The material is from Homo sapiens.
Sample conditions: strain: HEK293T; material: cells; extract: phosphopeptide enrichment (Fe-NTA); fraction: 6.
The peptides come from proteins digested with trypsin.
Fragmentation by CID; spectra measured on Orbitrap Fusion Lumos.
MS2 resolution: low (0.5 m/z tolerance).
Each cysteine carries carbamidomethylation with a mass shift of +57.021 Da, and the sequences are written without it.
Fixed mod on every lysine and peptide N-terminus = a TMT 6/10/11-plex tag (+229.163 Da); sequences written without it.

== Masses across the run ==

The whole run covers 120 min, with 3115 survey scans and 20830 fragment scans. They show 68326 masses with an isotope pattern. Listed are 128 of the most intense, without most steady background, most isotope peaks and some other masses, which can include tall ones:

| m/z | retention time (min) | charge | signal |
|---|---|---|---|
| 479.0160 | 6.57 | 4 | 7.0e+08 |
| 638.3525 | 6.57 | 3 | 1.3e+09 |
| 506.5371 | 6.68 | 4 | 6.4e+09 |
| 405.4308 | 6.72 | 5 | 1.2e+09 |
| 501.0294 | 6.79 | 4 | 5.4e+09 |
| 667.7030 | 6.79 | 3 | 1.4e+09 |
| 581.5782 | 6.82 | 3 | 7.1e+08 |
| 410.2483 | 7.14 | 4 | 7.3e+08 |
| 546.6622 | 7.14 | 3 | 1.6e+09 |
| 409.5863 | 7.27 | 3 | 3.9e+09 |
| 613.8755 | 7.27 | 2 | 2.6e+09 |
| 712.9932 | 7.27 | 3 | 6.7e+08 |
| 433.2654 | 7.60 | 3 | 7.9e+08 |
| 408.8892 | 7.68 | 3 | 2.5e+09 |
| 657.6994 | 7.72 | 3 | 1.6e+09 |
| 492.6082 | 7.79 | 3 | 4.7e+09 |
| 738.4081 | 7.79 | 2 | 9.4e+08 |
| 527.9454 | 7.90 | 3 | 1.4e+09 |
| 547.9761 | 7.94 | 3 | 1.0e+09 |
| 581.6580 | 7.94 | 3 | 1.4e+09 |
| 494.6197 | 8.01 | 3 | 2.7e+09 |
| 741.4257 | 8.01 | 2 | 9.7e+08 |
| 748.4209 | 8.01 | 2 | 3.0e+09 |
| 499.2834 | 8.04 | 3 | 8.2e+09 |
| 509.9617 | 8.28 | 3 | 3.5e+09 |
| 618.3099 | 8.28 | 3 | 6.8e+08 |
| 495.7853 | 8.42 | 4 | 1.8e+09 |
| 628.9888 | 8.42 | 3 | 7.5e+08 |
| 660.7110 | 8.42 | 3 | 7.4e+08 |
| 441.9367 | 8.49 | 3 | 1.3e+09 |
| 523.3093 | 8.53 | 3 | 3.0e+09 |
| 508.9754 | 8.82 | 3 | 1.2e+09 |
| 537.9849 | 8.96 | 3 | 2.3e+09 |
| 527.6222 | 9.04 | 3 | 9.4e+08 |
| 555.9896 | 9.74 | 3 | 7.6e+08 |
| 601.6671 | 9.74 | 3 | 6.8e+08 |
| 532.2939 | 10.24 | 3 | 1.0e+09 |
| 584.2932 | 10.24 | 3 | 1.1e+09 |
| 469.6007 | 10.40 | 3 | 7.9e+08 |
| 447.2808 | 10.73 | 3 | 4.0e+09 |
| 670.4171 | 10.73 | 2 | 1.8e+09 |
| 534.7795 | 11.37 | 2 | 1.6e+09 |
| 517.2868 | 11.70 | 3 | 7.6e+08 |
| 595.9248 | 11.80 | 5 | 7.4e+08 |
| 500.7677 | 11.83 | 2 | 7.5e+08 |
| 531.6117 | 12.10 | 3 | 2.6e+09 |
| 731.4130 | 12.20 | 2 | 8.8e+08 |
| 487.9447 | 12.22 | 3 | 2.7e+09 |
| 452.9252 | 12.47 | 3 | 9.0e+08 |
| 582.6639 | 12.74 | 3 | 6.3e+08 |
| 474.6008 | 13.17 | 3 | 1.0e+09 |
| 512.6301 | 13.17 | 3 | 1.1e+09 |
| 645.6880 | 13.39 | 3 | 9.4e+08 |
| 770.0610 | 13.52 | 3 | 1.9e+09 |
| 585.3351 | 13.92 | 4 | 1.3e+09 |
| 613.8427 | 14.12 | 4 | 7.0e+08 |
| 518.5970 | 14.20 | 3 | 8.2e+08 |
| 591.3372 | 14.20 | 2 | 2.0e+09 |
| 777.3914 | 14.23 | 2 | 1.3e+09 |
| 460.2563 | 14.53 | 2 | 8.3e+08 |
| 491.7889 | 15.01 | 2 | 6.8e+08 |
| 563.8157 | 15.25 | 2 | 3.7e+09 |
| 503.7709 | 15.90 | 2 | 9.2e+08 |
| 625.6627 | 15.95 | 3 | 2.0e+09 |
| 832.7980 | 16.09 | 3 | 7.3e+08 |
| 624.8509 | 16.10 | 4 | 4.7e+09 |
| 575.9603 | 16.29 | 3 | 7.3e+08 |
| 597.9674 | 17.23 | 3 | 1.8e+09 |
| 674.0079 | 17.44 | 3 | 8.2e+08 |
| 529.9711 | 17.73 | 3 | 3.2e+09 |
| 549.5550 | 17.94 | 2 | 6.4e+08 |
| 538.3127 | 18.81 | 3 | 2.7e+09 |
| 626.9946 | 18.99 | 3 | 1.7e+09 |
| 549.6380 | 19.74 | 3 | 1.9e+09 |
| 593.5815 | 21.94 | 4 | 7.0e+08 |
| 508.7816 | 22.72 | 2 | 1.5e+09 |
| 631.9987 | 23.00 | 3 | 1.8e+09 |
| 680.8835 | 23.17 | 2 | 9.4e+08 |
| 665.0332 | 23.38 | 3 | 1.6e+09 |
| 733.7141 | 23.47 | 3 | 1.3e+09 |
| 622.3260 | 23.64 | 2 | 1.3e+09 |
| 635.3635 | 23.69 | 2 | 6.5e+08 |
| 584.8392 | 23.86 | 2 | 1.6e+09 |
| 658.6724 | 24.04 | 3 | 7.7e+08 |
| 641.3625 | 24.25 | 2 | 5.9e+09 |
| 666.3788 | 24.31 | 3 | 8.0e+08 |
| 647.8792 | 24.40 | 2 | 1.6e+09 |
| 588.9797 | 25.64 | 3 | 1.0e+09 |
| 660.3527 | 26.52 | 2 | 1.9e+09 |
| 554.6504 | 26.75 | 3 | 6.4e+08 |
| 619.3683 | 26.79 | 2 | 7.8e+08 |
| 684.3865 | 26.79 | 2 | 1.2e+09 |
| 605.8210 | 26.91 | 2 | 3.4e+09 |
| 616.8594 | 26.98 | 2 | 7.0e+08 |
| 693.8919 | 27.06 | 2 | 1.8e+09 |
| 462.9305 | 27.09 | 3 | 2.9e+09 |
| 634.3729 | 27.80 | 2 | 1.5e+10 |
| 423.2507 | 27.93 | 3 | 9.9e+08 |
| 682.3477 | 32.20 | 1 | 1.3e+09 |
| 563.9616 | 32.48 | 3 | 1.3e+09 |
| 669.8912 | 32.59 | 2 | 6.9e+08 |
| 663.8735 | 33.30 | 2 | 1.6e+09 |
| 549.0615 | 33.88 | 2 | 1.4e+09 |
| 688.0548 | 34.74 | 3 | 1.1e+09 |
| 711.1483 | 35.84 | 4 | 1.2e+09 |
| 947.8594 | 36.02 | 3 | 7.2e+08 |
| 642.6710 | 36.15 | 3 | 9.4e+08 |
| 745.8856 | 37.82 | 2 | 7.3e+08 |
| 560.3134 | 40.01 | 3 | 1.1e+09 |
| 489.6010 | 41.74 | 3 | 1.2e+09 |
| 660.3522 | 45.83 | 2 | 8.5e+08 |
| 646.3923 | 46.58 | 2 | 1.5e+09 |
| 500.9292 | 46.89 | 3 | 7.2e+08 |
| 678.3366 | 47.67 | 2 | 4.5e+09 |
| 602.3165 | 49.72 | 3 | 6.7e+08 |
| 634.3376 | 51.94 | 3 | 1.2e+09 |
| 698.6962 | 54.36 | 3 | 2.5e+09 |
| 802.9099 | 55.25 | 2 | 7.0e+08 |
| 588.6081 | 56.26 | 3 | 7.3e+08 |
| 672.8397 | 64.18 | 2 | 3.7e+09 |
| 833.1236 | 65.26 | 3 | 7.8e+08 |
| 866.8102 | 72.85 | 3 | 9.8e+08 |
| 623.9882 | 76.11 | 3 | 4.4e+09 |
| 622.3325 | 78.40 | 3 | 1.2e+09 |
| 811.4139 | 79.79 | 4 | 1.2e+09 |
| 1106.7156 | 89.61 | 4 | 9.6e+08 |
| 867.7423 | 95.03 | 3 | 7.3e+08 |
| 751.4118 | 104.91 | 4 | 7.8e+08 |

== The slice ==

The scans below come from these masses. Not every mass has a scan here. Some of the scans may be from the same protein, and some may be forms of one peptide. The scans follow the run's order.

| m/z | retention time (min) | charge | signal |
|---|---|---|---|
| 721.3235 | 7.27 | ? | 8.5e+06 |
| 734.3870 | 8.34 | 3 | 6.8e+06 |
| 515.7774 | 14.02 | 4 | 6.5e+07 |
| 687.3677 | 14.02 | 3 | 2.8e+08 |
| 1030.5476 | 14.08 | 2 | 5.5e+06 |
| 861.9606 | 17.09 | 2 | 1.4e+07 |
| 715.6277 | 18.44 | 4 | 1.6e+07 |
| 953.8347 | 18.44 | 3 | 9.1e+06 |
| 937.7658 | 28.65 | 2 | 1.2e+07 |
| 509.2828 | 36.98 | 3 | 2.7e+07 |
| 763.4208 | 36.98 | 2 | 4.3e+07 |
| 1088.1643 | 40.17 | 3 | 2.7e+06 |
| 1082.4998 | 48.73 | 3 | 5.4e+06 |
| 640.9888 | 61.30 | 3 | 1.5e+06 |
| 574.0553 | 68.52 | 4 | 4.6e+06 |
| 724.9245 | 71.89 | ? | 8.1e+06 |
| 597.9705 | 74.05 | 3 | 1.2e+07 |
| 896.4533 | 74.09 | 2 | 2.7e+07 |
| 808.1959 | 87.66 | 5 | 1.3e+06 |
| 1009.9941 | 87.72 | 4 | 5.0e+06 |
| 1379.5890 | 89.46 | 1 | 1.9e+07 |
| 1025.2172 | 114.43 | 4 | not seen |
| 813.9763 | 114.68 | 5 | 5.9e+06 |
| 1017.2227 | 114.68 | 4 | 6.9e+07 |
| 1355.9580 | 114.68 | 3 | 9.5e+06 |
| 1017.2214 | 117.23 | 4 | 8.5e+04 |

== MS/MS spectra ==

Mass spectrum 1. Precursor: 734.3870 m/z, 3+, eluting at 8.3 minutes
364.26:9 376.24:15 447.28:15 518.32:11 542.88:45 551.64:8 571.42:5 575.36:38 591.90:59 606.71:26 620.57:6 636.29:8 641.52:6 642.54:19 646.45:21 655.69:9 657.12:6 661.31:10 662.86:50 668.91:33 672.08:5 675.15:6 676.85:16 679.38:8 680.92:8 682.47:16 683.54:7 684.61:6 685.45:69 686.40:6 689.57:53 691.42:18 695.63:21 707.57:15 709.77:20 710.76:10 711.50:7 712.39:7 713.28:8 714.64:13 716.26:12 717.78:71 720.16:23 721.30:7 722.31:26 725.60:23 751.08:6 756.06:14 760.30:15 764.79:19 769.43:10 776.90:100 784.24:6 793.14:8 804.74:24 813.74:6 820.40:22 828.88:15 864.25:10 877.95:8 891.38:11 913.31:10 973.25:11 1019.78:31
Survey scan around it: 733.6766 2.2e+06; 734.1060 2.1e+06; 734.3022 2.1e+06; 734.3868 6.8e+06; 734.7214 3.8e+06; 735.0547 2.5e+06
Proposed sequence: KAS[Phospho]GGQDGAASSAGAAK
Match confidence: 0.99
Interpreted peaks:
364.26 9 b3-H3PO4++
376.24 15 y1
447.28 15 y2
518.32 11 y3
542.88 45 b7-H3PO4++
551.64 8 none
571.42 5 b8-H3PO4++
575.36 38 y4
591.90 59 b7++
606.71 26 none
620.57 6 b8++
636.29 8 none
641.52 6 b2-NH3
642.54 19 b10-H3PO4++
646.45 21 y5
655.69 9 none
657.12 6 none
661.31 10 none
662.86 50 none
668.91 33 none
672.08 5 none
675.15 6 none
676.85 16 none
679.38 8 none
680.92 8 none
682.47 16 b10-H2O++
683.54 7 none
684.61 6 none
685.45 69 none
686.40 6 none
689.57 53 none
691.42 18 b10++
695.63 21 none
707.57 15 none
709.77 20 none
710.76 10 none
711.50 7 none
712.39 7 none
713.28 8 none
714.64 13 none
716.26 12 none
717.78 71 none
720.16 23 none
721.30 7 none
722.31 26 none
725.60 23 none
751.08 6 none
756.06 14 none
760.30 15 none
764.79 19 none
769.43 10 b12-H2O++
776.90 100 none
784.24 6 none
793.14 8 none
804.74 24 none
813.74 6 none
820.40 22 y7
828.88 15 b15-H3PO4++
864.25 10 none
877.95 8 b15++
891.38 11 none
913.31 10 none
973.25 11 none
1019.78 31 none

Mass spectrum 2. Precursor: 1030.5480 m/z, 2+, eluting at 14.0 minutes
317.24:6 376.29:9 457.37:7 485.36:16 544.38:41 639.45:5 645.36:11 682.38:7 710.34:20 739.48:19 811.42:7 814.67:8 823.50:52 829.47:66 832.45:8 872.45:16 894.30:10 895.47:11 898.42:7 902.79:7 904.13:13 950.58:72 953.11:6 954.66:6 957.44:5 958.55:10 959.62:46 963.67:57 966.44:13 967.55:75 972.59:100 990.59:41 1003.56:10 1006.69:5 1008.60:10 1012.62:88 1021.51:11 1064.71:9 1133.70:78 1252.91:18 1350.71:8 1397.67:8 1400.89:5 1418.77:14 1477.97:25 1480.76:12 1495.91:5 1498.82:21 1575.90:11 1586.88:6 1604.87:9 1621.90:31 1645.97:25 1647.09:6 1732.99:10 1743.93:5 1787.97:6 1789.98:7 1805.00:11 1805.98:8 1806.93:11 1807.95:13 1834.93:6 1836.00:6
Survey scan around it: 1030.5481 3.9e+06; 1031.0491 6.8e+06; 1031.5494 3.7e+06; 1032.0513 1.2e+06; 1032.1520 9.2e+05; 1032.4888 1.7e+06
Proposed sequence: SPAPGAPTRS[Phospho]PSTPAK
Match confidence: 0.98
Interpreted peaks:
317.24 6 b1
376.29 9 y1
457.37 7 a3
485.36 16 b3
544.38 41 y3
639.45 5 b5
645.36 11 y4
682.38 7 a6
710.34 20 b6
739.48 19 y13-H3PO4++
811.42 7 y6-H2O
814.67 8 none
823.50 52 y15-H3PO4++
829.47 66 y6
832.45 8 none
872.45 16 y15++
894.30 10 none
895.47 11 none
898.42 7 y7-H3PO4
902.79 7 none
904.13 13 none
950.58 72 none
953.11 6 none
954.66 6 none
957.44 5 none
958.55 10 none
959.62 46 none
963.67 57 none
966.44 13 none
967.55 75 none
972.59 100 none
990.59 41 none
1003.56 10 none
1006.69 5 none
1008.60 10 none
1012.62 88 none
1021.51 11 parent-H2O++
1064.71 9 b9
1133.70 78 b10-H3PO4
1252.91 18 y10-H3PO4
1350.71 8 y10
1397.67 8 b12-H2O
1400.89 5 none
1418.77 14 b13-H3PO4
1477.97 25 y13-H3PO4
1480.76 12 none
1495.91 5 none
1498.82 21 b13-H2O
1575.90 11 y13
1586.88 6 b15-H3PO4
1604.87 9 none
1621.90 31 none
1645.97 25 y15-H3PO4
1647.09 6 y15-H3PO4 M+1
1732.99 10 none
1743.93 5 y15
1787.97 6 none
1789.98 7 none
1805.00 11 none
1805.98 8 none
1806.93 11 none
1807.95 13 none
1834.93 6 none
1836.00 6 none

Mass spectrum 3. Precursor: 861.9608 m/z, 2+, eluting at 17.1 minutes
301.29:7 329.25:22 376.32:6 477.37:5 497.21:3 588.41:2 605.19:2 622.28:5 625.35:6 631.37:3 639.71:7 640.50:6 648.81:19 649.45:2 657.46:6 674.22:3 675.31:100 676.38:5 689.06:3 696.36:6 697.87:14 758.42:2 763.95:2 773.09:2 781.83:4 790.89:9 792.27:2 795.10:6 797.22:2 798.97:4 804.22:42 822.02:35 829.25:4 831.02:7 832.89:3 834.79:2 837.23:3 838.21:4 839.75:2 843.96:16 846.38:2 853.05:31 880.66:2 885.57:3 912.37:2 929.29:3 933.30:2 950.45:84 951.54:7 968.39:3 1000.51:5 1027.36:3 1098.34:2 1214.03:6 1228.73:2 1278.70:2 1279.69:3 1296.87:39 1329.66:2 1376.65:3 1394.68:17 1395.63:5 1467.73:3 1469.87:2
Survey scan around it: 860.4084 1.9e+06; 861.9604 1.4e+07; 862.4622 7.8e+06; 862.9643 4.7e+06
Proposed sequence: VPAQANGT[Phospho]PTTK
Match confidence: 0.90
Also possible: VPAQANGTPT[Phospho]TK [0.05]
These differ only in where the modification sits.
Interpreted peaks (top candidate):
301.29 7 a1
329.25 22 b1
376.32 6 y1
477.37 5 y2
497.21 3 b3
588.41 2 none
605.19 2 none
622.28 5 none
625.35 6 b4
631.37 3 none
639.71 7 none
640.50 6 none
648.81 19 y11-H3PO4++
649.45 2 none
657.46 6 y4-H2O
674.22 3 none
675.31 100 y4
676.38 5 y4 M+1
689.06 3 none
696.36 6 b5
697.87 14 y11++
758.42 2 y5-H3PO4
763.95 2 none
773.09 2 none
781.83 4 none
790.89 9 none
792.27 2 none
795.10 6 none
797.22 2 none
798.97 4 none
804.22 42 none
822.02 35 none
829.25 4 none
831.02 7 none
832.89 3 none
834.79 2 none
837.23 3 none
838.21 4 none
839.75 2 none
843.96 16 none
846.38 2 none
853.05 31 parent-H2O++
880.66 2 none
885.57 3 none
912.37 2 none
929.29 3 none
933.30 2 none
950.45 84 b8-H3PO4
951.54 7 b8-H3PO4 M+1
968.39 3 none
1000.51 5 y8-H3PO4
1027.36 3 y7
1098.34 2 none
1214.03 6 none
1228.73 2 b10-H2O
1278.70 2 none
1279.69 3 y10-H2O
1296.87 39 y11-H3PO4
1329.66 2 b11-H2O
1376.65 3 y11-H2O
1394.68 17 y11
1395.63 5 y11 M+1
1467.73 3 none
1469.87 2 none

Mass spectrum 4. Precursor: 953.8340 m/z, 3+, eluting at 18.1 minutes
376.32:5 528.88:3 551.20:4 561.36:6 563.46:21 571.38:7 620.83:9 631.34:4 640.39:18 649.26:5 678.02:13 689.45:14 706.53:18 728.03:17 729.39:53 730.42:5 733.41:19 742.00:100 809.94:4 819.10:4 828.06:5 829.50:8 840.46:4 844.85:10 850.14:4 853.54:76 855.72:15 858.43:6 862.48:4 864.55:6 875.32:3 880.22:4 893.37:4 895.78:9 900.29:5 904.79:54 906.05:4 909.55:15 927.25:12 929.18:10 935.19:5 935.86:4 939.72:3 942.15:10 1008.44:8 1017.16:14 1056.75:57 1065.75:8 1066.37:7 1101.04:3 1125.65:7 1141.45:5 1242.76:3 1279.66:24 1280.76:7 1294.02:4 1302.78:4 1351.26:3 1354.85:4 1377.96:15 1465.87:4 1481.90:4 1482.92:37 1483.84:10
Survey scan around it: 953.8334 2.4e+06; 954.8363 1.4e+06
Proposed sequence: NQKPSQVNGAPGS[Phospho]PTEPAGQK
Match confidence: 0.98
Interpreted peaks:
376.32 5 y1
528.88 3 y8++
551.20 4 none
561.36 6 y3
563.46 21 y9-H3PO4++
571.38 7 none
620.83 9 b7++
631.34 4 none
640.39 18 y11-H3PO4++
649.26 5 none
678.02 13 b8++
689.45 14 y11++
706.53 18 b9++
728.03 17 none
729.39 53 y5
730.42 5 y5 M+1
733.41 19 b10-H2O++ or b10-NH3++
742.00 100 b10++
809.94 4 none
819.10 4 b12++
828.06 5 none
829.50 8 b3
840.46 4 none
844.85 10 none
850.14 4 none
853.54 76 b13-H3PO4++
855.72 15 none
858.43 6 y6
862.48 4 none
864.55 6 none
875.32 3 y16-H3PO4++
880.22 4 none
893.37 4 none
895.78 9 none
900.29 5 none
904.79 54 none
906.05 4 none
909.55 15 b4-NH3
927.25 12 none
929.18 10 none
935.19 5 none
935.86 4 none
939.72 3 none
942.15 10 b14-H2O++
1008.44 8 none
1017.16 14 b16-H3PO4++
1056.75 57 y8
1065.75 8 b17-H3PO4++
1066.37 7 none
1101.04 3 b18-H3PO4++
1125.65 7 y9-H3PO4
1141.45 5 none
1242.76 3 b20++
1279.66 24 y11-H3PO4
1280.76 7 none
1294.02 4 none
1302.78 4 none
1351.26 3 none
1354.85 4 b8
1377.96 15 y11
1465.87 4 b10-NH3
1481.90 4 none
1482.92 37 b10
1483.84 10 b10 M+1

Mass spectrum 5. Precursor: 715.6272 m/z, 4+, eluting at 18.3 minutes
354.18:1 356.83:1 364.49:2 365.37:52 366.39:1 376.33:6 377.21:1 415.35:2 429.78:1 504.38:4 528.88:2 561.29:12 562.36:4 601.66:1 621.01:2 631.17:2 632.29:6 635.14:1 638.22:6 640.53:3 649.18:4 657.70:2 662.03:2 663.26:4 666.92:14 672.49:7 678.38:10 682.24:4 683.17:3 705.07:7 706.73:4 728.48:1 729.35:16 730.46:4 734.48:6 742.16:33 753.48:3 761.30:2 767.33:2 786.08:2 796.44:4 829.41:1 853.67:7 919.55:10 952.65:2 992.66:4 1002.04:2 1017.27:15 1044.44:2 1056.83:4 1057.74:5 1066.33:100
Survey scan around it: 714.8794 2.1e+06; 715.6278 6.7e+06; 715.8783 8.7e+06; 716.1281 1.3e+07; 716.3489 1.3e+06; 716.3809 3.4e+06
The same neutral mass as scan 4, in a different charge state and at about the same time. Recurring here: that scan's b8++, b10++, y1, y3, y5 and y8++.
Proposed sequence: NQKPSQVNGAPGS[Phospho]PTEPAGQK
Match confidence: 0.98
Interpreted peaks:
354.18 1 none
356.83 1 none
364.49 2 none
365.37 52 y5++
366.39 1 none
376.33 6 y1
377.21 1 y1 M+1
415.35 2 none
429.78 1 none
504.38 4 y2
528.88 2 y8++
561.29 12 y3
562.36 4 y3 M+1
601.66 1 none
621.01 2 none
631.17 2 none
632.29 6 y4
635.14 1 none
638.22 6 none
640.53 3 none
649.18 4 none
657.70 2 none
662.03 2 none
663.26 4 none
666.92 14 none
672.49 7 none
678.38 10 b8++
682.24 4 none
683.17 3 none
705.07 7 none
706.73 4 none
728.48 1 none
729.35 16 y5
730.46 4 y5 M+1
734.48 6 none
742.16 33 b10++
753.48 3 y13++
761.30 2 none
767.33 2 none
786.08 2 none
796.44 4 none
829.41 1 none
853.67 7 b13-H3PO4++
919.55 10 none
952.65 2 none
992.66 4 none
1002.04 2 none
1017.27 15 b16-H3PO4++
1044.44 2 none
1056.83 4 none
1057.74 5 none
1066.33 100 b16++

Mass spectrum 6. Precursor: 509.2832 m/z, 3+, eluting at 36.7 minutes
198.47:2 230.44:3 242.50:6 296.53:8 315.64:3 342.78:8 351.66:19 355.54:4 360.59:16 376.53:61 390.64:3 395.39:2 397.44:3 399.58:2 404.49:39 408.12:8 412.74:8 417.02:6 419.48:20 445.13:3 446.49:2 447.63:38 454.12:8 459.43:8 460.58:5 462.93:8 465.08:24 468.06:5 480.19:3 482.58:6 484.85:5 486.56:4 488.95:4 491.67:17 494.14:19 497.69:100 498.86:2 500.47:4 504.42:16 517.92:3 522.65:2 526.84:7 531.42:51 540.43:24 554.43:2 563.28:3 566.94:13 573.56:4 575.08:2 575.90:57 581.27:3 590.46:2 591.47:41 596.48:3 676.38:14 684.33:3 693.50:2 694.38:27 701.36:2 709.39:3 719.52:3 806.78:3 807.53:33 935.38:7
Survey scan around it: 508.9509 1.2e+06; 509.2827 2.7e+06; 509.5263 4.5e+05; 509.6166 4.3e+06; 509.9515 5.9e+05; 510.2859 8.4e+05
Proposed sequence: S[Phospho]PSLLQSGAK
Match confidence: 0.98
Interpreted peaks:
198.47 2 none
230.44 3 none
242.50 6 none
296.53 8 y4++
315.64 3 none
342.78 8 none
351.66 19 none
355.54 4 none
360.59 16 y5++
376.53 61 y1
390.64 3 none
395.39 2 none
397.44 3 none
399.58 2 none
404.49 39 b5++
408.12 8 none
412.74 8 none
417.02 6 y6++
419.48 20 b6-H3PO4++
445.13 3 none
446.49 2 none
447.63 38 none
454.12 8 none
459.43 8 b6-H2O++
460.58 5 none
462.93 8 b7-H3PO4++
465.08 24 none
468.06 5 none
480.19 3 none
482.58 6 none
484.85 5 none
486.56 4 none
488.95 4 none
491.67 17 b8-H3PO4++
494.14 19 none
497.69 100 none
498.86 2 none
500.47 4 none
504.42 16 y3
517.92 3 none
522.65 2 none
526.84 7 b9-H3PO4++
531.42 51 b8-H2O++
540.43 24 b8++
554.43 2 none
563.28 3 b3-H2O
566.94 13 b9-H2O++
573.56 4 none
575.08 2 none
575.90 57 b9++
581.27 3 b3
590.46 2 none
591.47 41 y4
596.48 3 b4-H3PO4
676.38 14 b4-H2O
684.33 3 none
693.50 2 none
694.38 27 b4
701.36 2 none
709.39 3 none
719.52 3 y5
806.78 3 none
807.53 33 b5
935.38 7 none

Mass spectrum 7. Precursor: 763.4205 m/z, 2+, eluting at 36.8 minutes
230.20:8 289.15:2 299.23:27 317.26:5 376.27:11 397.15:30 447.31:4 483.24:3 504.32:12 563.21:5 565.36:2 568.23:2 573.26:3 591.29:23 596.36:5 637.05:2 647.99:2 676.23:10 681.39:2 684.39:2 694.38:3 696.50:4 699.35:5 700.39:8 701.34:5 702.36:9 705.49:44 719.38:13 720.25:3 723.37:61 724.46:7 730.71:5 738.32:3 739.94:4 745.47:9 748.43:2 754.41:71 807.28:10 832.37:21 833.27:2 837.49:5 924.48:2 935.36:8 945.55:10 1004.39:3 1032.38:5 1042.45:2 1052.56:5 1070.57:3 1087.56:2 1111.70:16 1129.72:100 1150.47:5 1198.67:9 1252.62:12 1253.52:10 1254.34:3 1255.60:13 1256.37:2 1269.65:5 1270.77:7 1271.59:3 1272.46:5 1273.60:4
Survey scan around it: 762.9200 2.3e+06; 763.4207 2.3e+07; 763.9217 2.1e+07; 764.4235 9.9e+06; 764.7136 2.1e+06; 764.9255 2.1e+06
The same neutral mass as scan 6, at another charge and at about the same time. The peaks in common include that scan's b4, b5, y1, y3, y4 and y5.
Proposed sequence: S[Phospho]PSLLQSGAK
Match confidence: 0.99
Interpreted peaks:
230.20 8 none
289.15 2 none
299.23 27 none
317.26 5 none
376.27 11 y1
397.15 30 b1
447.31 4 y2
483.24 3 b3-H3PO4
504.32 12 y3
563.21 5 b3-H2O
565.36 2 y9++
568.23 2 none
573.26 3 y4-H2O
591.29 23 y4
596.36 5 b4-H3PO4
637.05 2 none
647.99 2 none
676.23 10 b4-H2O
681.39 2 none
684.39 2 none
694.38 3 b4
696.50 4 none
699.35 5 none
700.39 8 none
701.34 5 none
702.36 9 y5-NH3
705.49 44 none
719.38 13 y5
720.25 3 y5 M+1
723.37 61 none
724.46 7 none
730.71 5 none
738.32 3 none
739.94 4 none
745.47 9 none
748.43 2 none
754.41 71 parent-H2O++
807.28 10 b5
832.37 21 y6
833.27 2 y6 M+1
837.49 5 b6-H3PO4
924.48 2 b7-H3PO4
935.36 8 b6
945.55 10 y7
1004.39 3 b7-H2O
1032.38 5 none
1042.45 2 none
1052.56 5 b9-H3PO4
1070.57 3 none
1087.56 2 none
1111.70 16 y9-H2O
1129.72 100 y9
1150.47 5 b9
1198.67 9 none
1252.62 12 none
1253.52 10 none
1254.34 3 none
1255.60 13 none
1256.37 2 none
1269.65 5 none
1270.77 7 none
1271.59 3 none
1272.46 5 none
1273.60 4 none

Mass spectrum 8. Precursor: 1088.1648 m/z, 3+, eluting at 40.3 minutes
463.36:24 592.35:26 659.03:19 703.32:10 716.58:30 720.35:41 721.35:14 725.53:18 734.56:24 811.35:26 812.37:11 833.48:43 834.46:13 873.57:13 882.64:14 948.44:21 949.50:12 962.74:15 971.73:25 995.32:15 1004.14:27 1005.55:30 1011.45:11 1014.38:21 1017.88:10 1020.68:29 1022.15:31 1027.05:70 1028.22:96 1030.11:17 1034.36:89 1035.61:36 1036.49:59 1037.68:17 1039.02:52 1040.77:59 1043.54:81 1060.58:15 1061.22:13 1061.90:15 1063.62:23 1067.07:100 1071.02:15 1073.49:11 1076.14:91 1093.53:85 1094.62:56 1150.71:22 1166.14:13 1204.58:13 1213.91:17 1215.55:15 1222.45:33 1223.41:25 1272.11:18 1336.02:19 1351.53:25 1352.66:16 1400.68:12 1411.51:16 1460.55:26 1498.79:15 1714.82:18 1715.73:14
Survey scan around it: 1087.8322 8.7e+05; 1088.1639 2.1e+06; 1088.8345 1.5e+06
Proposed sequence: LPQ[Deamidated]QDHTTTT[Phospho]DSEM[Oxidation]EEPYLQESK
Match confidence: 0.35
Also possible: LPQQ[Deamidated]DHTTTT[Phospho]DSEM[Oxidation]EEPYLQESK [0.35]; LPQQDHTTTT[Phospho]DSEM[Oxidation]EEPYLQ[Deamidated]ESK [0.05]; another sequence or form [0.25]
Interpreted peaks (top candidate):
463.36 24 y2
592.35 26 y3
659.03 19 none
703.32 10 y4-NH3
716.58 30 none
720.35 41 y4
721.35 14 y4 M+1
725.53 18 none
734.56 24 none
811.35 26 none
812.37 11 none
833.48 43 y5
834.46 13 y5 M+1
873.57 13 none
882.64 14 b13++
948.44 21 none
949.50 12 none
962.74 15 none
971.73 25 b15-H3PO4++
995.32 15 none
1004.14 27 none
1005.55 30 none
1011.45 11 none
1014.38 21 none
1017.88 10 none
1020.68 29 b15++
1022.15 31 none
1027.05 70 none
1028.22 96 none
1030.11 17 none
1034.36 89 none
1035.61 36 none
1036.49 59 b16-H3PO4++
1037.68 17 none
1039.02 52 none
1040.77 59 none
1043.54 81 none
1060.58 15 none
1061.22 13 none
1061.90 15 none
1063.62 23 none
1067.07 100 none
1071.02 15 none
1073.49 11 none
1076.14 91 none
1093.53 85 y7
1094.62 56 y7 M+1
1150.71 22 none
1166.14 13 none
1204.58 13 y8-H2O
1213.91 17 none
1215.55 15 b18++
1222.45 33 y8
1223.41 25 y8 M+1
1272.11 18 b19++
1336.02 19 b20++
1351.53 25 y9 or b21-H3PO4++
1352.66 16 none
1400.68 12 b21++
1411.51 16 none
1460.55 26 y22++
1498.79 15 y10
1714.82 18 y12
1715.73 14 y12 M+1

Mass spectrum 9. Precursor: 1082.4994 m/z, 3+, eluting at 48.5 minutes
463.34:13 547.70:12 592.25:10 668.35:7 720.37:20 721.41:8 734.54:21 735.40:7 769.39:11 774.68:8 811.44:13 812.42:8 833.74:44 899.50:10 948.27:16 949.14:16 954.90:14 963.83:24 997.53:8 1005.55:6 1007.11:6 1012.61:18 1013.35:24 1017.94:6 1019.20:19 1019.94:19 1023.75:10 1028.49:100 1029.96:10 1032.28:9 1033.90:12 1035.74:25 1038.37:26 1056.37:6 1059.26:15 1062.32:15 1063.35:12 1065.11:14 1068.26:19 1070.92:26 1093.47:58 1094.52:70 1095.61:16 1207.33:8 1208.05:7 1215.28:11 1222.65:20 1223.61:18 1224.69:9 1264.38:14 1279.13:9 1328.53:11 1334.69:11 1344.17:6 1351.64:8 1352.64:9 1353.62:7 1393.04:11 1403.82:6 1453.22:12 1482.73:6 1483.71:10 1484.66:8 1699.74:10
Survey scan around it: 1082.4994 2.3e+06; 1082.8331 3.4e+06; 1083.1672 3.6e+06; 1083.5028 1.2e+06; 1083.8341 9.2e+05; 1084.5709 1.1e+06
Proposed sequence: LPQQDHTTTTDS[Phospho]EMEEPYLQESK
Match confidence: 0.65
Also possible: LPQQDHTTTT[Phospho]DSEMEEPYLQESK [0.10]; LPQQDHTT[Phospho]TTDSEMEEPYLQESK [0.10]; LPQQDHTTT[Phospho]TDSEMEEPYLQESK [0.05]
These differ only in where the modification sits.
Interpreted peaks (top candidate):
463.34 13 y2
547.70 12 none
592.25 10 y3
668.35 7 a4
720.37 20 y4
721.41 8 y4 M+1
734.54 21 b11++
735.40 7 none
769.39 11 none
774.68 8 none
811.44 13 b5
812.42 8 b5 M+1
833.74 44 b13-H3PO4++ or y5
899.50 10 none
948.27 16 b14++ or b6
949.14 16 none
954.90 14 none
963.83 24 none
997.53 8 none
1005.55 6 none
1007.11 6 none
1012.61 18 b15++
1013.35 24 none
1017.94 6 none
1019.20 19 none
1019.94 19 none
1023.75 10 none
1028.49 100 none
1029.96 10 none
1032.28 9 none
1033.90 12 none
1035.74 25 none
1038.37 26 none
1056.37 6 none
1059.26 15 none
1062.32 15 none
1063.35 12 none
1065.11 14 none
1068.26 19 none
1070.92 26 none
1093.47 58 y7
1094.52 70 none
1095.61 16 none
1207.33 8 b18++
1208.05 7 none
1215.28 11 none
1222.65 20 y8
1223.61 18 y8 M+1
1224.69 9 none
1264.38 14 none
1279.13 9 none
1328.53 11 none
1334.69 11 b10-H2O or y9-NH3
1344.17 6 none
1351.64 8 y9
1352.64 9 b10
1353.62 7 b10 M+1
1393.04 11 none
1403.82 6 none
1453.22 12 none
1482.73 6 y10
1483.71 10 none
1484.66 8 none
1699.74 10 none

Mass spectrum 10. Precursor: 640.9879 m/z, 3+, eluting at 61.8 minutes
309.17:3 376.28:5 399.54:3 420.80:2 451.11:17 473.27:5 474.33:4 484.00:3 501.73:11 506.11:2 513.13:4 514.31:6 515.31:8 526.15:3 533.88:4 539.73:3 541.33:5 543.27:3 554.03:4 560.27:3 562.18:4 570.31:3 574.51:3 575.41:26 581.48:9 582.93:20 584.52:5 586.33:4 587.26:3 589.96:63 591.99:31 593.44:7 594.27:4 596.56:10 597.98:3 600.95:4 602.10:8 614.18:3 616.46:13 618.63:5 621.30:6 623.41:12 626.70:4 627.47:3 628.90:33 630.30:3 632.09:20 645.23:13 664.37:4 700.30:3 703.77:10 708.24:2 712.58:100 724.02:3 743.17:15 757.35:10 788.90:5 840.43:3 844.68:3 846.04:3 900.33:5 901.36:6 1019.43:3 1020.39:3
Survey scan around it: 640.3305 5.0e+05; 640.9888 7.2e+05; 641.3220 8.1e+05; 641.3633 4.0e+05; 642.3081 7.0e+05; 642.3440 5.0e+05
Proposed sequence: S[Phospho]NTMPPNLGNAGLLGR
Match confidence: 0.65
Also possible: SNT[Phospho]MPPNLGNAGLLGR [0.20]
These differ only in where the modification sits.
Interpreted peaks (top candidate):
309.17 3 none
376.28 5 none
399.54 3 none
420.80 2 none
451.11 17 none
473.27 5 none
474.33 4 none
484.00 3 none
501.73 11 none
506.11 2 none
513.13 4 none
514.31 6 b3-H3PO4
515.31 8 y5
526.15 3 none
533.88 4 none
539.73 3 none
541.33 5 y11++
543.27 3 none
554.03 4 none
560.27 3 none
562.18 4 none
570.31 3 none
574.51 3 none
575.41 26 none
581.48 9 none
582.93 20 b8++
584.52 5 none
586.33 4 y6
587.26 3 none
589.96 63 y12++
591.99 31 none
593.44 7 none
594.27 4 none
596.56 10 none
597.98 3 none
600.95 4 none
602.10 8 none
614.18 3 none
616.46 13 none
618.63 5 none
621.30 6 none
623.41 12 none
626.70 4 none
627.47 3 none
628.90 33 none
630.30 3 none
632.09 20 none
645.23 13 b4-H3PO4
664.37 4 none
700.30 3 y7
703.77 10 b11++
708.24 2 none
712.58 100 none
724.02 3 none
743.17 15 b4
757.35 10 y8
788.90 5 none
840.43 3 b5
844.68 3 none
846.04 3 none
900.33 5 none
901.36 6 none
1019.43 3 none
1020.39 3 none

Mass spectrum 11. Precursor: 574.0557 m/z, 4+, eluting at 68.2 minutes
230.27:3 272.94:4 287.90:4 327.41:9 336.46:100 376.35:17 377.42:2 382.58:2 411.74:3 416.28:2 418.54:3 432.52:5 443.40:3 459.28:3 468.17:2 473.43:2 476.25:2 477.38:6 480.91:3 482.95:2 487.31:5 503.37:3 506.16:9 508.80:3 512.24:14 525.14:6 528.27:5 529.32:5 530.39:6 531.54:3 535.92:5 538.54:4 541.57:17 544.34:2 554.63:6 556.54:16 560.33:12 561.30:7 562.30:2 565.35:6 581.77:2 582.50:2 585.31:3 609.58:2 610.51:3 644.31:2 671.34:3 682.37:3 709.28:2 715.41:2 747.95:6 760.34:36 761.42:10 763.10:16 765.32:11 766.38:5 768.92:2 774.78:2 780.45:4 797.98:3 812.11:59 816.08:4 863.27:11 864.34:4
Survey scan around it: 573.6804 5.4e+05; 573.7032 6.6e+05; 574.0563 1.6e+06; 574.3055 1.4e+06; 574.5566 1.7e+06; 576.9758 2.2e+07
Proposed sequence: NDMAVPT[Phospho]PPPPPVPPTK
Match confidence: 0.99
Interpreted peaks:
230.27 3 none
272.94 4 none
287.90 4 none
327.41 9 none
336.46 100 y4++
376.35 17 y1
377.42 2 y1 M+1
382.58 2 none
411.74 3 none
416.28 2 none
418.54 3 none
432.52 5 none
443.40 3 none
459.28 3 none
468.17 2 none
473.43 2 none
476.25 2 none
477.38 6 y2
480.91 3 none
482.95 2 none
487.31 5 none
503.37 3 none
506.16 9 none
508.80 3 none
512.24 14 none
525.14 6 none
528.27 5 none
529.32 5 none
530.39 6 none
531.54 3 none
535.92 5 none
538.54 4 none
541.57 17 none
544.34 2 none
554.63 6 none
556.54 16 y3-H2O
560.33 12 none
561.30 7 none
562.30 2 none
565.35 6 none
581.77 2 none
582.50 2 none
585.31 3 none
609.58 2 none
610.51 3 none
644.31 2 none
671.34 3 y4
682.37 3 none
709.28 2 none
715.41 2 none
747.95 6 none
760.34 36 b5
761.42 10 b5 M+1
763.10 16 b13-H3PO4++
765.32 11 none
766.38 5 none
768.92 2 none
774.78 2 none
780.45 4 none
797.98 3 none
812.11 59 b13++
816.08 4 none
863.27 11 none
864.34 4 none

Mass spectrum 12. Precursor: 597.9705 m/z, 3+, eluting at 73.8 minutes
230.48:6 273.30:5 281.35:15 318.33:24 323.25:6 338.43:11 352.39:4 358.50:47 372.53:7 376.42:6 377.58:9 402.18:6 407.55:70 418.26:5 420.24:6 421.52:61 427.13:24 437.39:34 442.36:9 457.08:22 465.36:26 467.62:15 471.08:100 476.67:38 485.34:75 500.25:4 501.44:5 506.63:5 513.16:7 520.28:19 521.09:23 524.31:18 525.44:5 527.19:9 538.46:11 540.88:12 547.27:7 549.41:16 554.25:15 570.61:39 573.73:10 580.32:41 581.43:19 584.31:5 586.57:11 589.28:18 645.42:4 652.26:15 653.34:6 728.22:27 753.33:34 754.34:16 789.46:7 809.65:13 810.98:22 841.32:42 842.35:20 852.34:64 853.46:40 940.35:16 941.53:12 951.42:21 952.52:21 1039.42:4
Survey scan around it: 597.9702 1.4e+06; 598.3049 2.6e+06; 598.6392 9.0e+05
Proposed sequence: AYT[Phospho]PVVVTQWYR
Match confidence: 0.90
Also possible: AY[Phospho]TPVVVTQWYR [0.05]
These differ only in where the modification sits.
Interpreted peaks (top candidate):
230.48 6 none
273.30 5 none
281.35 15 none
318.33 24 none
323.25 6 none
338.43 11 none
352.39 4 none
358.50 47 none
372.53 7 none
376.42 6 none
377.58 9 none
402.18 6 none
407.55 70 none
418.26 5 none
420.24 6 none
421.52 61 none
427.13 24 y6++
437.39 34 none
442.36 9 none
457.08 22 none
465.36 26 none
467.62 15 none
471.08 100 b6++ or b7-H3PO4++
476.67 38 y7++
485.34 75 none
500.25 4 none
501.44 5 none
506.63 5 none
513.16 7 none
520.28 19 b7++
521.09 23 none
524.31 18 y3
525.44 5 y3 M+1
527.19 9 none
538.46 11 none
540.88 12 none
547.27 7 b3-H3PO4
549.41 16 none
554.25 15 none
570.61 39 b8++
573.73 10 none
580.32 41 none
581.43 19 none
584.31 5 none
586.57 11 none
589.28 18 none
645.42 4 b3
652.26 15 y4
653.34 6 y4 M+1
728.22 27 b10++
753.33 34 y5
754.34 16 y5 M+1
789.46 7 none
809.65 13 b11++
810.98 22 none
841.32 42 b5
842.35 20 b5 M+1
852.34 64 y6
853.46 40 y6 M+1
940.35 16 b6
941.53 12 none
951.42 21 y7
952.52 21 none
1039.42 4 b7

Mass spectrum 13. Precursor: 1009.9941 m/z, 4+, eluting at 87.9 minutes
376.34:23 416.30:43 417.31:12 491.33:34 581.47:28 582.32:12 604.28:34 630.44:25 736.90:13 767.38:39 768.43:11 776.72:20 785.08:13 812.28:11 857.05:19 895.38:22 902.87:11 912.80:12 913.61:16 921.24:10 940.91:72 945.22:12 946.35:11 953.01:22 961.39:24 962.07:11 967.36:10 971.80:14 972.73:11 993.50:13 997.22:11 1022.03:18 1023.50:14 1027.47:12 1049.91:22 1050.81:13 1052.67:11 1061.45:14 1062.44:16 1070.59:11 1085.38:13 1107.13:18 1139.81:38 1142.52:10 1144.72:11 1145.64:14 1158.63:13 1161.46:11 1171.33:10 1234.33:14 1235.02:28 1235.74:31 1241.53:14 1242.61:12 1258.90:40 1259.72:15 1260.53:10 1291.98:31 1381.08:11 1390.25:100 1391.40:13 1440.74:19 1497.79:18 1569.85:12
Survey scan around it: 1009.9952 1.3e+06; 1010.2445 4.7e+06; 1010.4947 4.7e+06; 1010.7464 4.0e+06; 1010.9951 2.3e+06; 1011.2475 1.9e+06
Proposed sequence: SVPS[Phospho]PGPLNTPVNPSSVMSPAGSSQAEEQQYLDK
Match confidence: 0.90
Also possible: S[Phospho]VPSPGPLNTPVNPSSVMSPAGSSQAEEQQYLDK [0.10]
These differ only in where the modification sits.
Interpreted peaks (top candidate):
376.34 23 y1
416.30 43 b2
417.31 12 b2 M+1
491.33 34 y2
581.47 28 none
582.32 12 none
604.28 34 y3
630.44 25 none
736.90 13 none
767.38 39 y4
768.43 11 y4 M+1
776.72 20 none
785.08 13 none
812.28 11 none
857.05 19 none
895.38 22 y5
902.87 11 none
912.80 12 none
913.61 16 none
921.24 10 none
940.91 72 y15++
945.22 12 none
946.35 11 none
953.01 22 none
961.39 24 none
962.07 11 none
967.36 10 none
971.80 14 none
972.73 11 none
993.50 13 none
997.22 11 none
1022.03 18 none
1023.50 14 y6
1027.47 12 none
1049.91 22 y17++
1050.81 13 none
1052.67 11 none
1061.45 14 none
1062.44 16 none
1070.59 11 b19-H2O++
1085.38 13 none
1107.13 18 none
1139.81 38 none
1142.52 10 y19++
1144.72 11 none
1145.64 14 none
1158.63 13 b9
1161.46 11 none
1171.33 10 none
1234.33 14 none
1235.02 28 none
1235.74 31 b23++
1241.53 14 b10-H2O
1242.61 12 none
1258.90 40 none
1259.72 15 none
1260.53 10 none
1291.98 31 y22++
1381.08 11 none
1390.25 100 none
1391.40 13 none
1440.74 19 none
1497.79 18 none
1569.85 12 b13

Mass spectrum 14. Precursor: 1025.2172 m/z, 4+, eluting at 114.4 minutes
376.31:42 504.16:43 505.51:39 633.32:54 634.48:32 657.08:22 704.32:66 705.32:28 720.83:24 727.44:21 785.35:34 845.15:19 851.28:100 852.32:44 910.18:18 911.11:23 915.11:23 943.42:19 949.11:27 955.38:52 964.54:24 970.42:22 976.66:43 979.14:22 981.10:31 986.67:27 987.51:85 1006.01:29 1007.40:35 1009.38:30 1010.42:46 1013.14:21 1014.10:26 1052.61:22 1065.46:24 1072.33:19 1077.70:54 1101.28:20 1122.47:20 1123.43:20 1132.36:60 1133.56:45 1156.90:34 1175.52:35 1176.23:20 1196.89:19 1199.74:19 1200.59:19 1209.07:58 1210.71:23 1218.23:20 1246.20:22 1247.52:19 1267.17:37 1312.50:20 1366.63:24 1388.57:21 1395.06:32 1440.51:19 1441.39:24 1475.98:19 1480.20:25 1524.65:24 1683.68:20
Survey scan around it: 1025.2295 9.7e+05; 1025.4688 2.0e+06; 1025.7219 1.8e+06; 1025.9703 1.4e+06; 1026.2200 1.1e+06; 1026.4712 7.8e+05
Proposed sequence: ALGGEDS[Phospho]ENEEELGDEAM[Oxidation]M[Oxidation]ALDQSLASLFAEQK
Match confidence: 0.90
Interpreted peaks:
376.31 42 y1
504.16 43 y2
505.51 39 none
633.32 54 y3
634.48 32 none
657.08 22 none
704.32 66 y4
705.32 28 y4 M+1
720.83 24 b11++
727.44 21 none
785.35 34 none
845.15 19 none
851.28 100 y5
852.32 44 y5 M+1
910.18 18 none
911.11 23 none
915.11 23 none
943.42 19 b16-H3PO4++
949.11 27 y15++
955.38 52 none
964.54 24 y6
970.42 22 b8-H3PO4
976.66 43 none
979.14 22 b17-H3PO4++
981.10 31 none
986.67 27 none
987.51 85 none
1006.01 29 none
1007.40 35 none
1009.38 30 none
1010.42 46 none
1013.14 21 none
1014.10 26 none
1052.61 22 b18-H3PO4++
1065.46 24 none
1072.33 19 none
1077.70 54 none
1101.28 20 b18++
1122.47 20 y8 or y18++
1123.43 20 none
1132.36 60 none
1133.56 45 none
1156.90 34 none
1175.52 35 none
1176.23 20 none
1196.89 19 none
1199.74 19 y20-H2O++
1200.59 19 none
1209.07 58 y20++
1210.71 23 b20++
1218.23 20 b21-H3PO4++
1246.20 22 none
1247.52 19 none
1267.17 37 b21++
1312.50 20 none
1366.63 24 none
1388.57 21 b23++
1395.06 32 none
1440.51 19 b11
1441.39 24 none
1475.98 19 none
1480.20 25 none
1524.65 24 none
1683.68 20 none

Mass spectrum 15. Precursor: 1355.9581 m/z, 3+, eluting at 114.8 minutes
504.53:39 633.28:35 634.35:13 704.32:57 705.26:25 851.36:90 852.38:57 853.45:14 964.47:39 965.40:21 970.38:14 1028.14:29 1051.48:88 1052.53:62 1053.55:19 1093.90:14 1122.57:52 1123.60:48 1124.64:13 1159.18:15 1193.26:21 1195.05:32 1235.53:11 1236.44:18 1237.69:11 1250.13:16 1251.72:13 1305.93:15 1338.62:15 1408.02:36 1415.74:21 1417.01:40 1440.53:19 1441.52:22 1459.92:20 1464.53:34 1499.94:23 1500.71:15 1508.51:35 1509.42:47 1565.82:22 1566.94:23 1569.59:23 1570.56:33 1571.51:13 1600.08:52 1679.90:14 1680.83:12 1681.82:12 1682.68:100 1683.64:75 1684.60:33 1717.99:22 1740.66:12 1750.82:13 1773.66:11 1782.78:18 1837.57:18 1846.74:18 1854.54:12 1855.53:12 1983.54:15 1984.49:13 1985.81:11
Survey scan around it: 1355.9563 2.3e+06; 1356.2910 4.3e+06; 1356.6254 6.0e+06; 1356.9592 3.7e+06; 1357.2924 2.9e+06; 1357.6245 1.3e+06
Compared with scan 14, this peptide measures about 31.99 Da lighter. The peaks in common include scan 14's b11, y3, y4, y5 and y6.
Proposed sequence: ALGGEDS[Phospho]ENEEELGDEAMMALDQSLASLFAEQK
Match confidence: 0.90
Interpreted peaks:
504.53 39 none
633.28 35 y3
634.35 13 y3 M+1
704.32 57 y4
705.26 25 y4 M+1
851.36 90 y5
852.38 57 y5 M+1
853.45 14 none
964.47 39 y6
965.40 21 y6 M+1
970.38 14 b8-H3PO4
1028.14 29 b17++
1051.48 88 y7
1052.53 62 y7 M+1
1053.55 19 none
1093.90 14 b18++
1122.57 52 y8
1123.60 48 none
1124.64 13 none
1159.18 15 b19++
1193.26 21 none
1195.05 32 none
1235.53 11 y9
1236.44 18 none
1237.69 11 none
1250.13 16 none
1251.72 13 none
1305.93 15 none
1338.62 15 none
1408.02 36 none
1415.74 21 none
1417.01 40 none
1440.53 19 b11
1441.52 22 none
1459.92 20 none
1464.53 34 none
1499.94 23 y25++
1500.71 15 none
1508.51 35 b26++
1509.42 47 none
1565.82 22 y12
1566.94 23 y12 M+1
1569.59 23 b12
1570.56 33 none
1571.51 13 none
1600.08 52 none
1679.90 14 none
1680.83 12 none
1681.82 12 none
1682.68 100 b13
1683.64 75 b13 M+1
1684.60 33 none
1717.99 22 none
1740.66 12 none
1750.82 13 none
1773.66 11 none
1782.78 18 none
1837.57 18 b15-NH3
1846.74 18 none
1854.54 12 b15
1855.53 12 b15 M+1
1983.54 15 none
1984.49 13 none
1985.81 11 none

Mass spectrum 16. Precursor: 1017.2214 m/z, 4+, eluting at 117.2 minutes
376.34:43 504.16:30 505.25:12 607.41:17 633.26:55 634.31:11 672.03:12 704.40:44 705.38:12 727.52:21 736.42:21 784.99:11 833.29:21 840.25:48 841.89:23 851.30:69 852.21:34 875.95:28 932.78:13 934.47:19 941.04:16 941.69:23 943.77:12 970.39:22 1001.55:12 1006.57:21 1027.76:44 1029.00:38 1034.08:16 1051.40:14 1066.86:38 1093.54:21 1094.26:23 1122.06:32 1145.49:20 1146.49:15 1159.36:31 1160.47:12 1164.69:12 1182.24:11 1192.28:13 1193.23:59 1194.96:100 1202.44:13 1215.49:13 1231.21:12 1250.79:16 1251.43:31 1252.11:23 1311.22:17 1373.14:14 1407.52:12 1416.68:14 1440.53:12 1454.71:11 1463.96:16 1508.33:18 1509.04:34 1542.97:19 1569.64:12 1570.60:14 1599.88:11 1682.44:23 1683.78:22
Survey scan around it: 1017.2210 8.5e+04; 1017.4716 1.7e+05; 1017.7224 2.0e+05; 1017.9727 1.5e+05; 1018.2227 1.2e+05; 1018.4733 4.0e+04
Same neutral mass as scan 15, in a different charge state, but 2 min later. Recurring here: scan 15's b17++, b18++, b19++, b26++, y3, y4, y5 and y7.
Proposed sequence: ALGGEDS[Phospho]ENEEELGDEAMMALDQSLASLFAEQK
Match confidence: 0.99
Interpreted peaks:
376.34 43 y1
504.16 30 y2
505.25 12 y2 M+1
607.41 17 none
633.26 55 y3
634.31 11 y3 M+1
672.03 12 none
704.40 44 y4
705.38 12 y4 M+1
727.52 21 none
736.42 21 none
784.99 11 none
833.29 21 y5-H2O
840.25 48 none
841.89 23 b13++
851.30 69 y5
852.21 34 y5 M+1
875.95 28 none
932.78 13 none
934.47 19 none
941.04 16 y15++
941.69 23 none
943.77 12 b16-H3PO4++
970.39 22 b8-H3PO4
1001.55 12 none
1006.57 21 y16++
1027.76 44 b17++
1029.00 38 none
1034.08 16 none
1051.40 14 y7
1066.86 38 none
1093.54 21 b18++
1094.26 23 none
1122.06 32 none
1145.49 20 b20-H3PO4++
1146.49 15 none
1159.36 31 b19++
1160.47 12 none
1164.69 12 none
1182.24 11 b9
1192.28 13 y20++
1193.23 59 none
1194.96 100 b20++
1202.44 13 b21-H3PO4++
1215.49 13 none
1231.21 12 none
1250.79 16 none
1251.43 31 b21++
1252.11 23 none
1311.22 17 b10
1373.14 14 none
1407.52 12 none
1416.68 14 none
1440.53 12 b11
1454.71 11 none
1463.96 16 none
1508.33 18 b26++
1509.04 34 none
1542.97 19 none
1569.64 12 b12
1570.60 14 b12 M+1
1599.88 11 none
1682.44 23 b13
1683.78 22 none

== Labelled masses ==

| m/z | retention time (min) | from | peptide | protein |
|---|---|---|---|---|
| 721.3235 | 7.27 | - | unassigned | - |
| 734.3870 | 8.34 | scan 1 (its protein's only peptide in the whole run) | KAS[Phospho]GGQDGAASSAGAAK | URB1 (rests on one peptide) |
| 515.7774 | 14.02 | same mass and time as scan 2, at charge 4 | SPAPGAPTRS[Phospho]PSTPAK | MYBBP1A |
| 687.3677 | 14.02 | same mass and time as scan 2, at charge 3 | SPAPGAPTRS[Phospho]PSTPAK | MYBBP1A |
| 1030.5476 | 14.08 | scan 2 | SPAPGAPTRS[Phospho]PSTPAK | MYBBP1A |
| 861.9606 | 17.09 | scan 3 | VPAQANGT[Phospho]PTTK (site uncertain) | MYBBP1A |
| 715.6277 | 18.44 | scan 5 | NQKPSQVNGAPGS[Phospho]PTEPAGQK | MYBBP1A |
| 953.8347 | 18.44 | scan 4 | NQKPSQVNGAPGS[Phospho]PTEPAGQK | MYBBP1A |
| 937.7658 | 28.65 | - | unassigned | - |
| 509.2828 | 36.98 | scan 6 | S[Phospho]PSLLQSGAK | MYBBP1A |
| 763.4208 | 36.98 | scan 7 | S[Phospho]PSLLQSGAK | MYBBP1A |
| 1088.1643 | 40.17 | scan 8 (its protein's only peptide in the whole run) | LPQ[Deamidated]QDHTTTT[Phospho]DSEM[Oxidation]EEPYLQESK (only a guess) | PHC2, if the peptide is right (rests on one peptide) |
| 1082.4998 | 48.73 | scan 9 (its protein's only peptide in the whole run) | LPQQDHTTTTDS[Phospho]EMEEPYLQESK (site uncertain) | PHC2 (rests on one peptide) |
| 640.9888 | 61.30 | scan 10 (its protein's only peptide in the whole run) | S[Phospho]NTMPPNLGNAGLLGR (site uncertain) | SHKBP1 (rests on one peptide) |
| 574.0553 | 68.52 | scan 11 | NDMAVPT[Phospho]PPPPPVPPTK | MED15 |
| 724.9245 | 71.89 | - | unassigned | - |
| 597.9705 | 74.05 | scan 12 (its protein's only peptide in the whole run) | AYT[Phospho]PVVVTQWYR (site uncertain) | CDK11A (rests on one peptide) |
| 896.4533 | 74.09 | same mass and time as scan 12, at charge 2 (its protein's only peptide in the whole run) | AYT[Phospho]PVVVTQWYR (site uncertain) | CDK11A (rests on one peptide) |
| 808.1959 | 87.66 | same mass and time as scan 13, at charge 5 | SVPS[Phospho]PGPLNTPVNPSSVMSPAGSSQAEEQQYLDK (site uncertain) | MED15 |
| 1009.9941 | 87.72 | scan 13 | SVPS[Phospho]PGPLNTPVNPSSVMSPAGSSQAEEQQYLDK (site uncertain) | MED15 |
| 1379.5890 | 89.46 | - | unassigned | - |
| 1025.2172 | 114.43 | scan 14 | ALGGEDS[Phospho]ENEEELGDEAM[Oxidation]M[Oxidation]ALDQSLASLFAEQK | MYBBP1A |
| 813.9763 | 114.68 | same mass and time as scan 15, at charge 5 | ALGGEDS[Phospho]ENEEELGDEAMMALDQSLASLFAEQK | MYBBP1A |
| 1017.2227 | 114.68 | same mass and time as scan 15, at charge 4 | ALGGEDS[Phospho]ENEEELGDEAMMALDQSLASLFAEQK | MYBBP1A |
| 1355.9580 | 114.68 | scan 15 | ALGGEDS[Phospho]ENEEELGDEAMMALDQSLASLFAEQK | MYBBP1A |
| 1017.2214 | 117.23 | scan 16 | ALGGEDS[Phospho]ENEEELGDEAMMALDQSLASLFAEQK | MYBBP1A |

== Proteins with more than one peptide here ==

- Scans 2, 3, 4, 5, 6, 7, 14, 15 and 16: 5 peptides of Myb-binding protein 1A (MYBBP1A, Q9BQG0). These scans cover residues 769-801, 1220-1247, 1255-1275 and 1308-1317 of its 1328 residues.
- Scans 11 and 13: 2 peptides of Mediator of RNA polymerase II transcription subunit 15 (MED15, Q96RN5). These scans cover residues 502-535 and 597-613 of its 788 residues.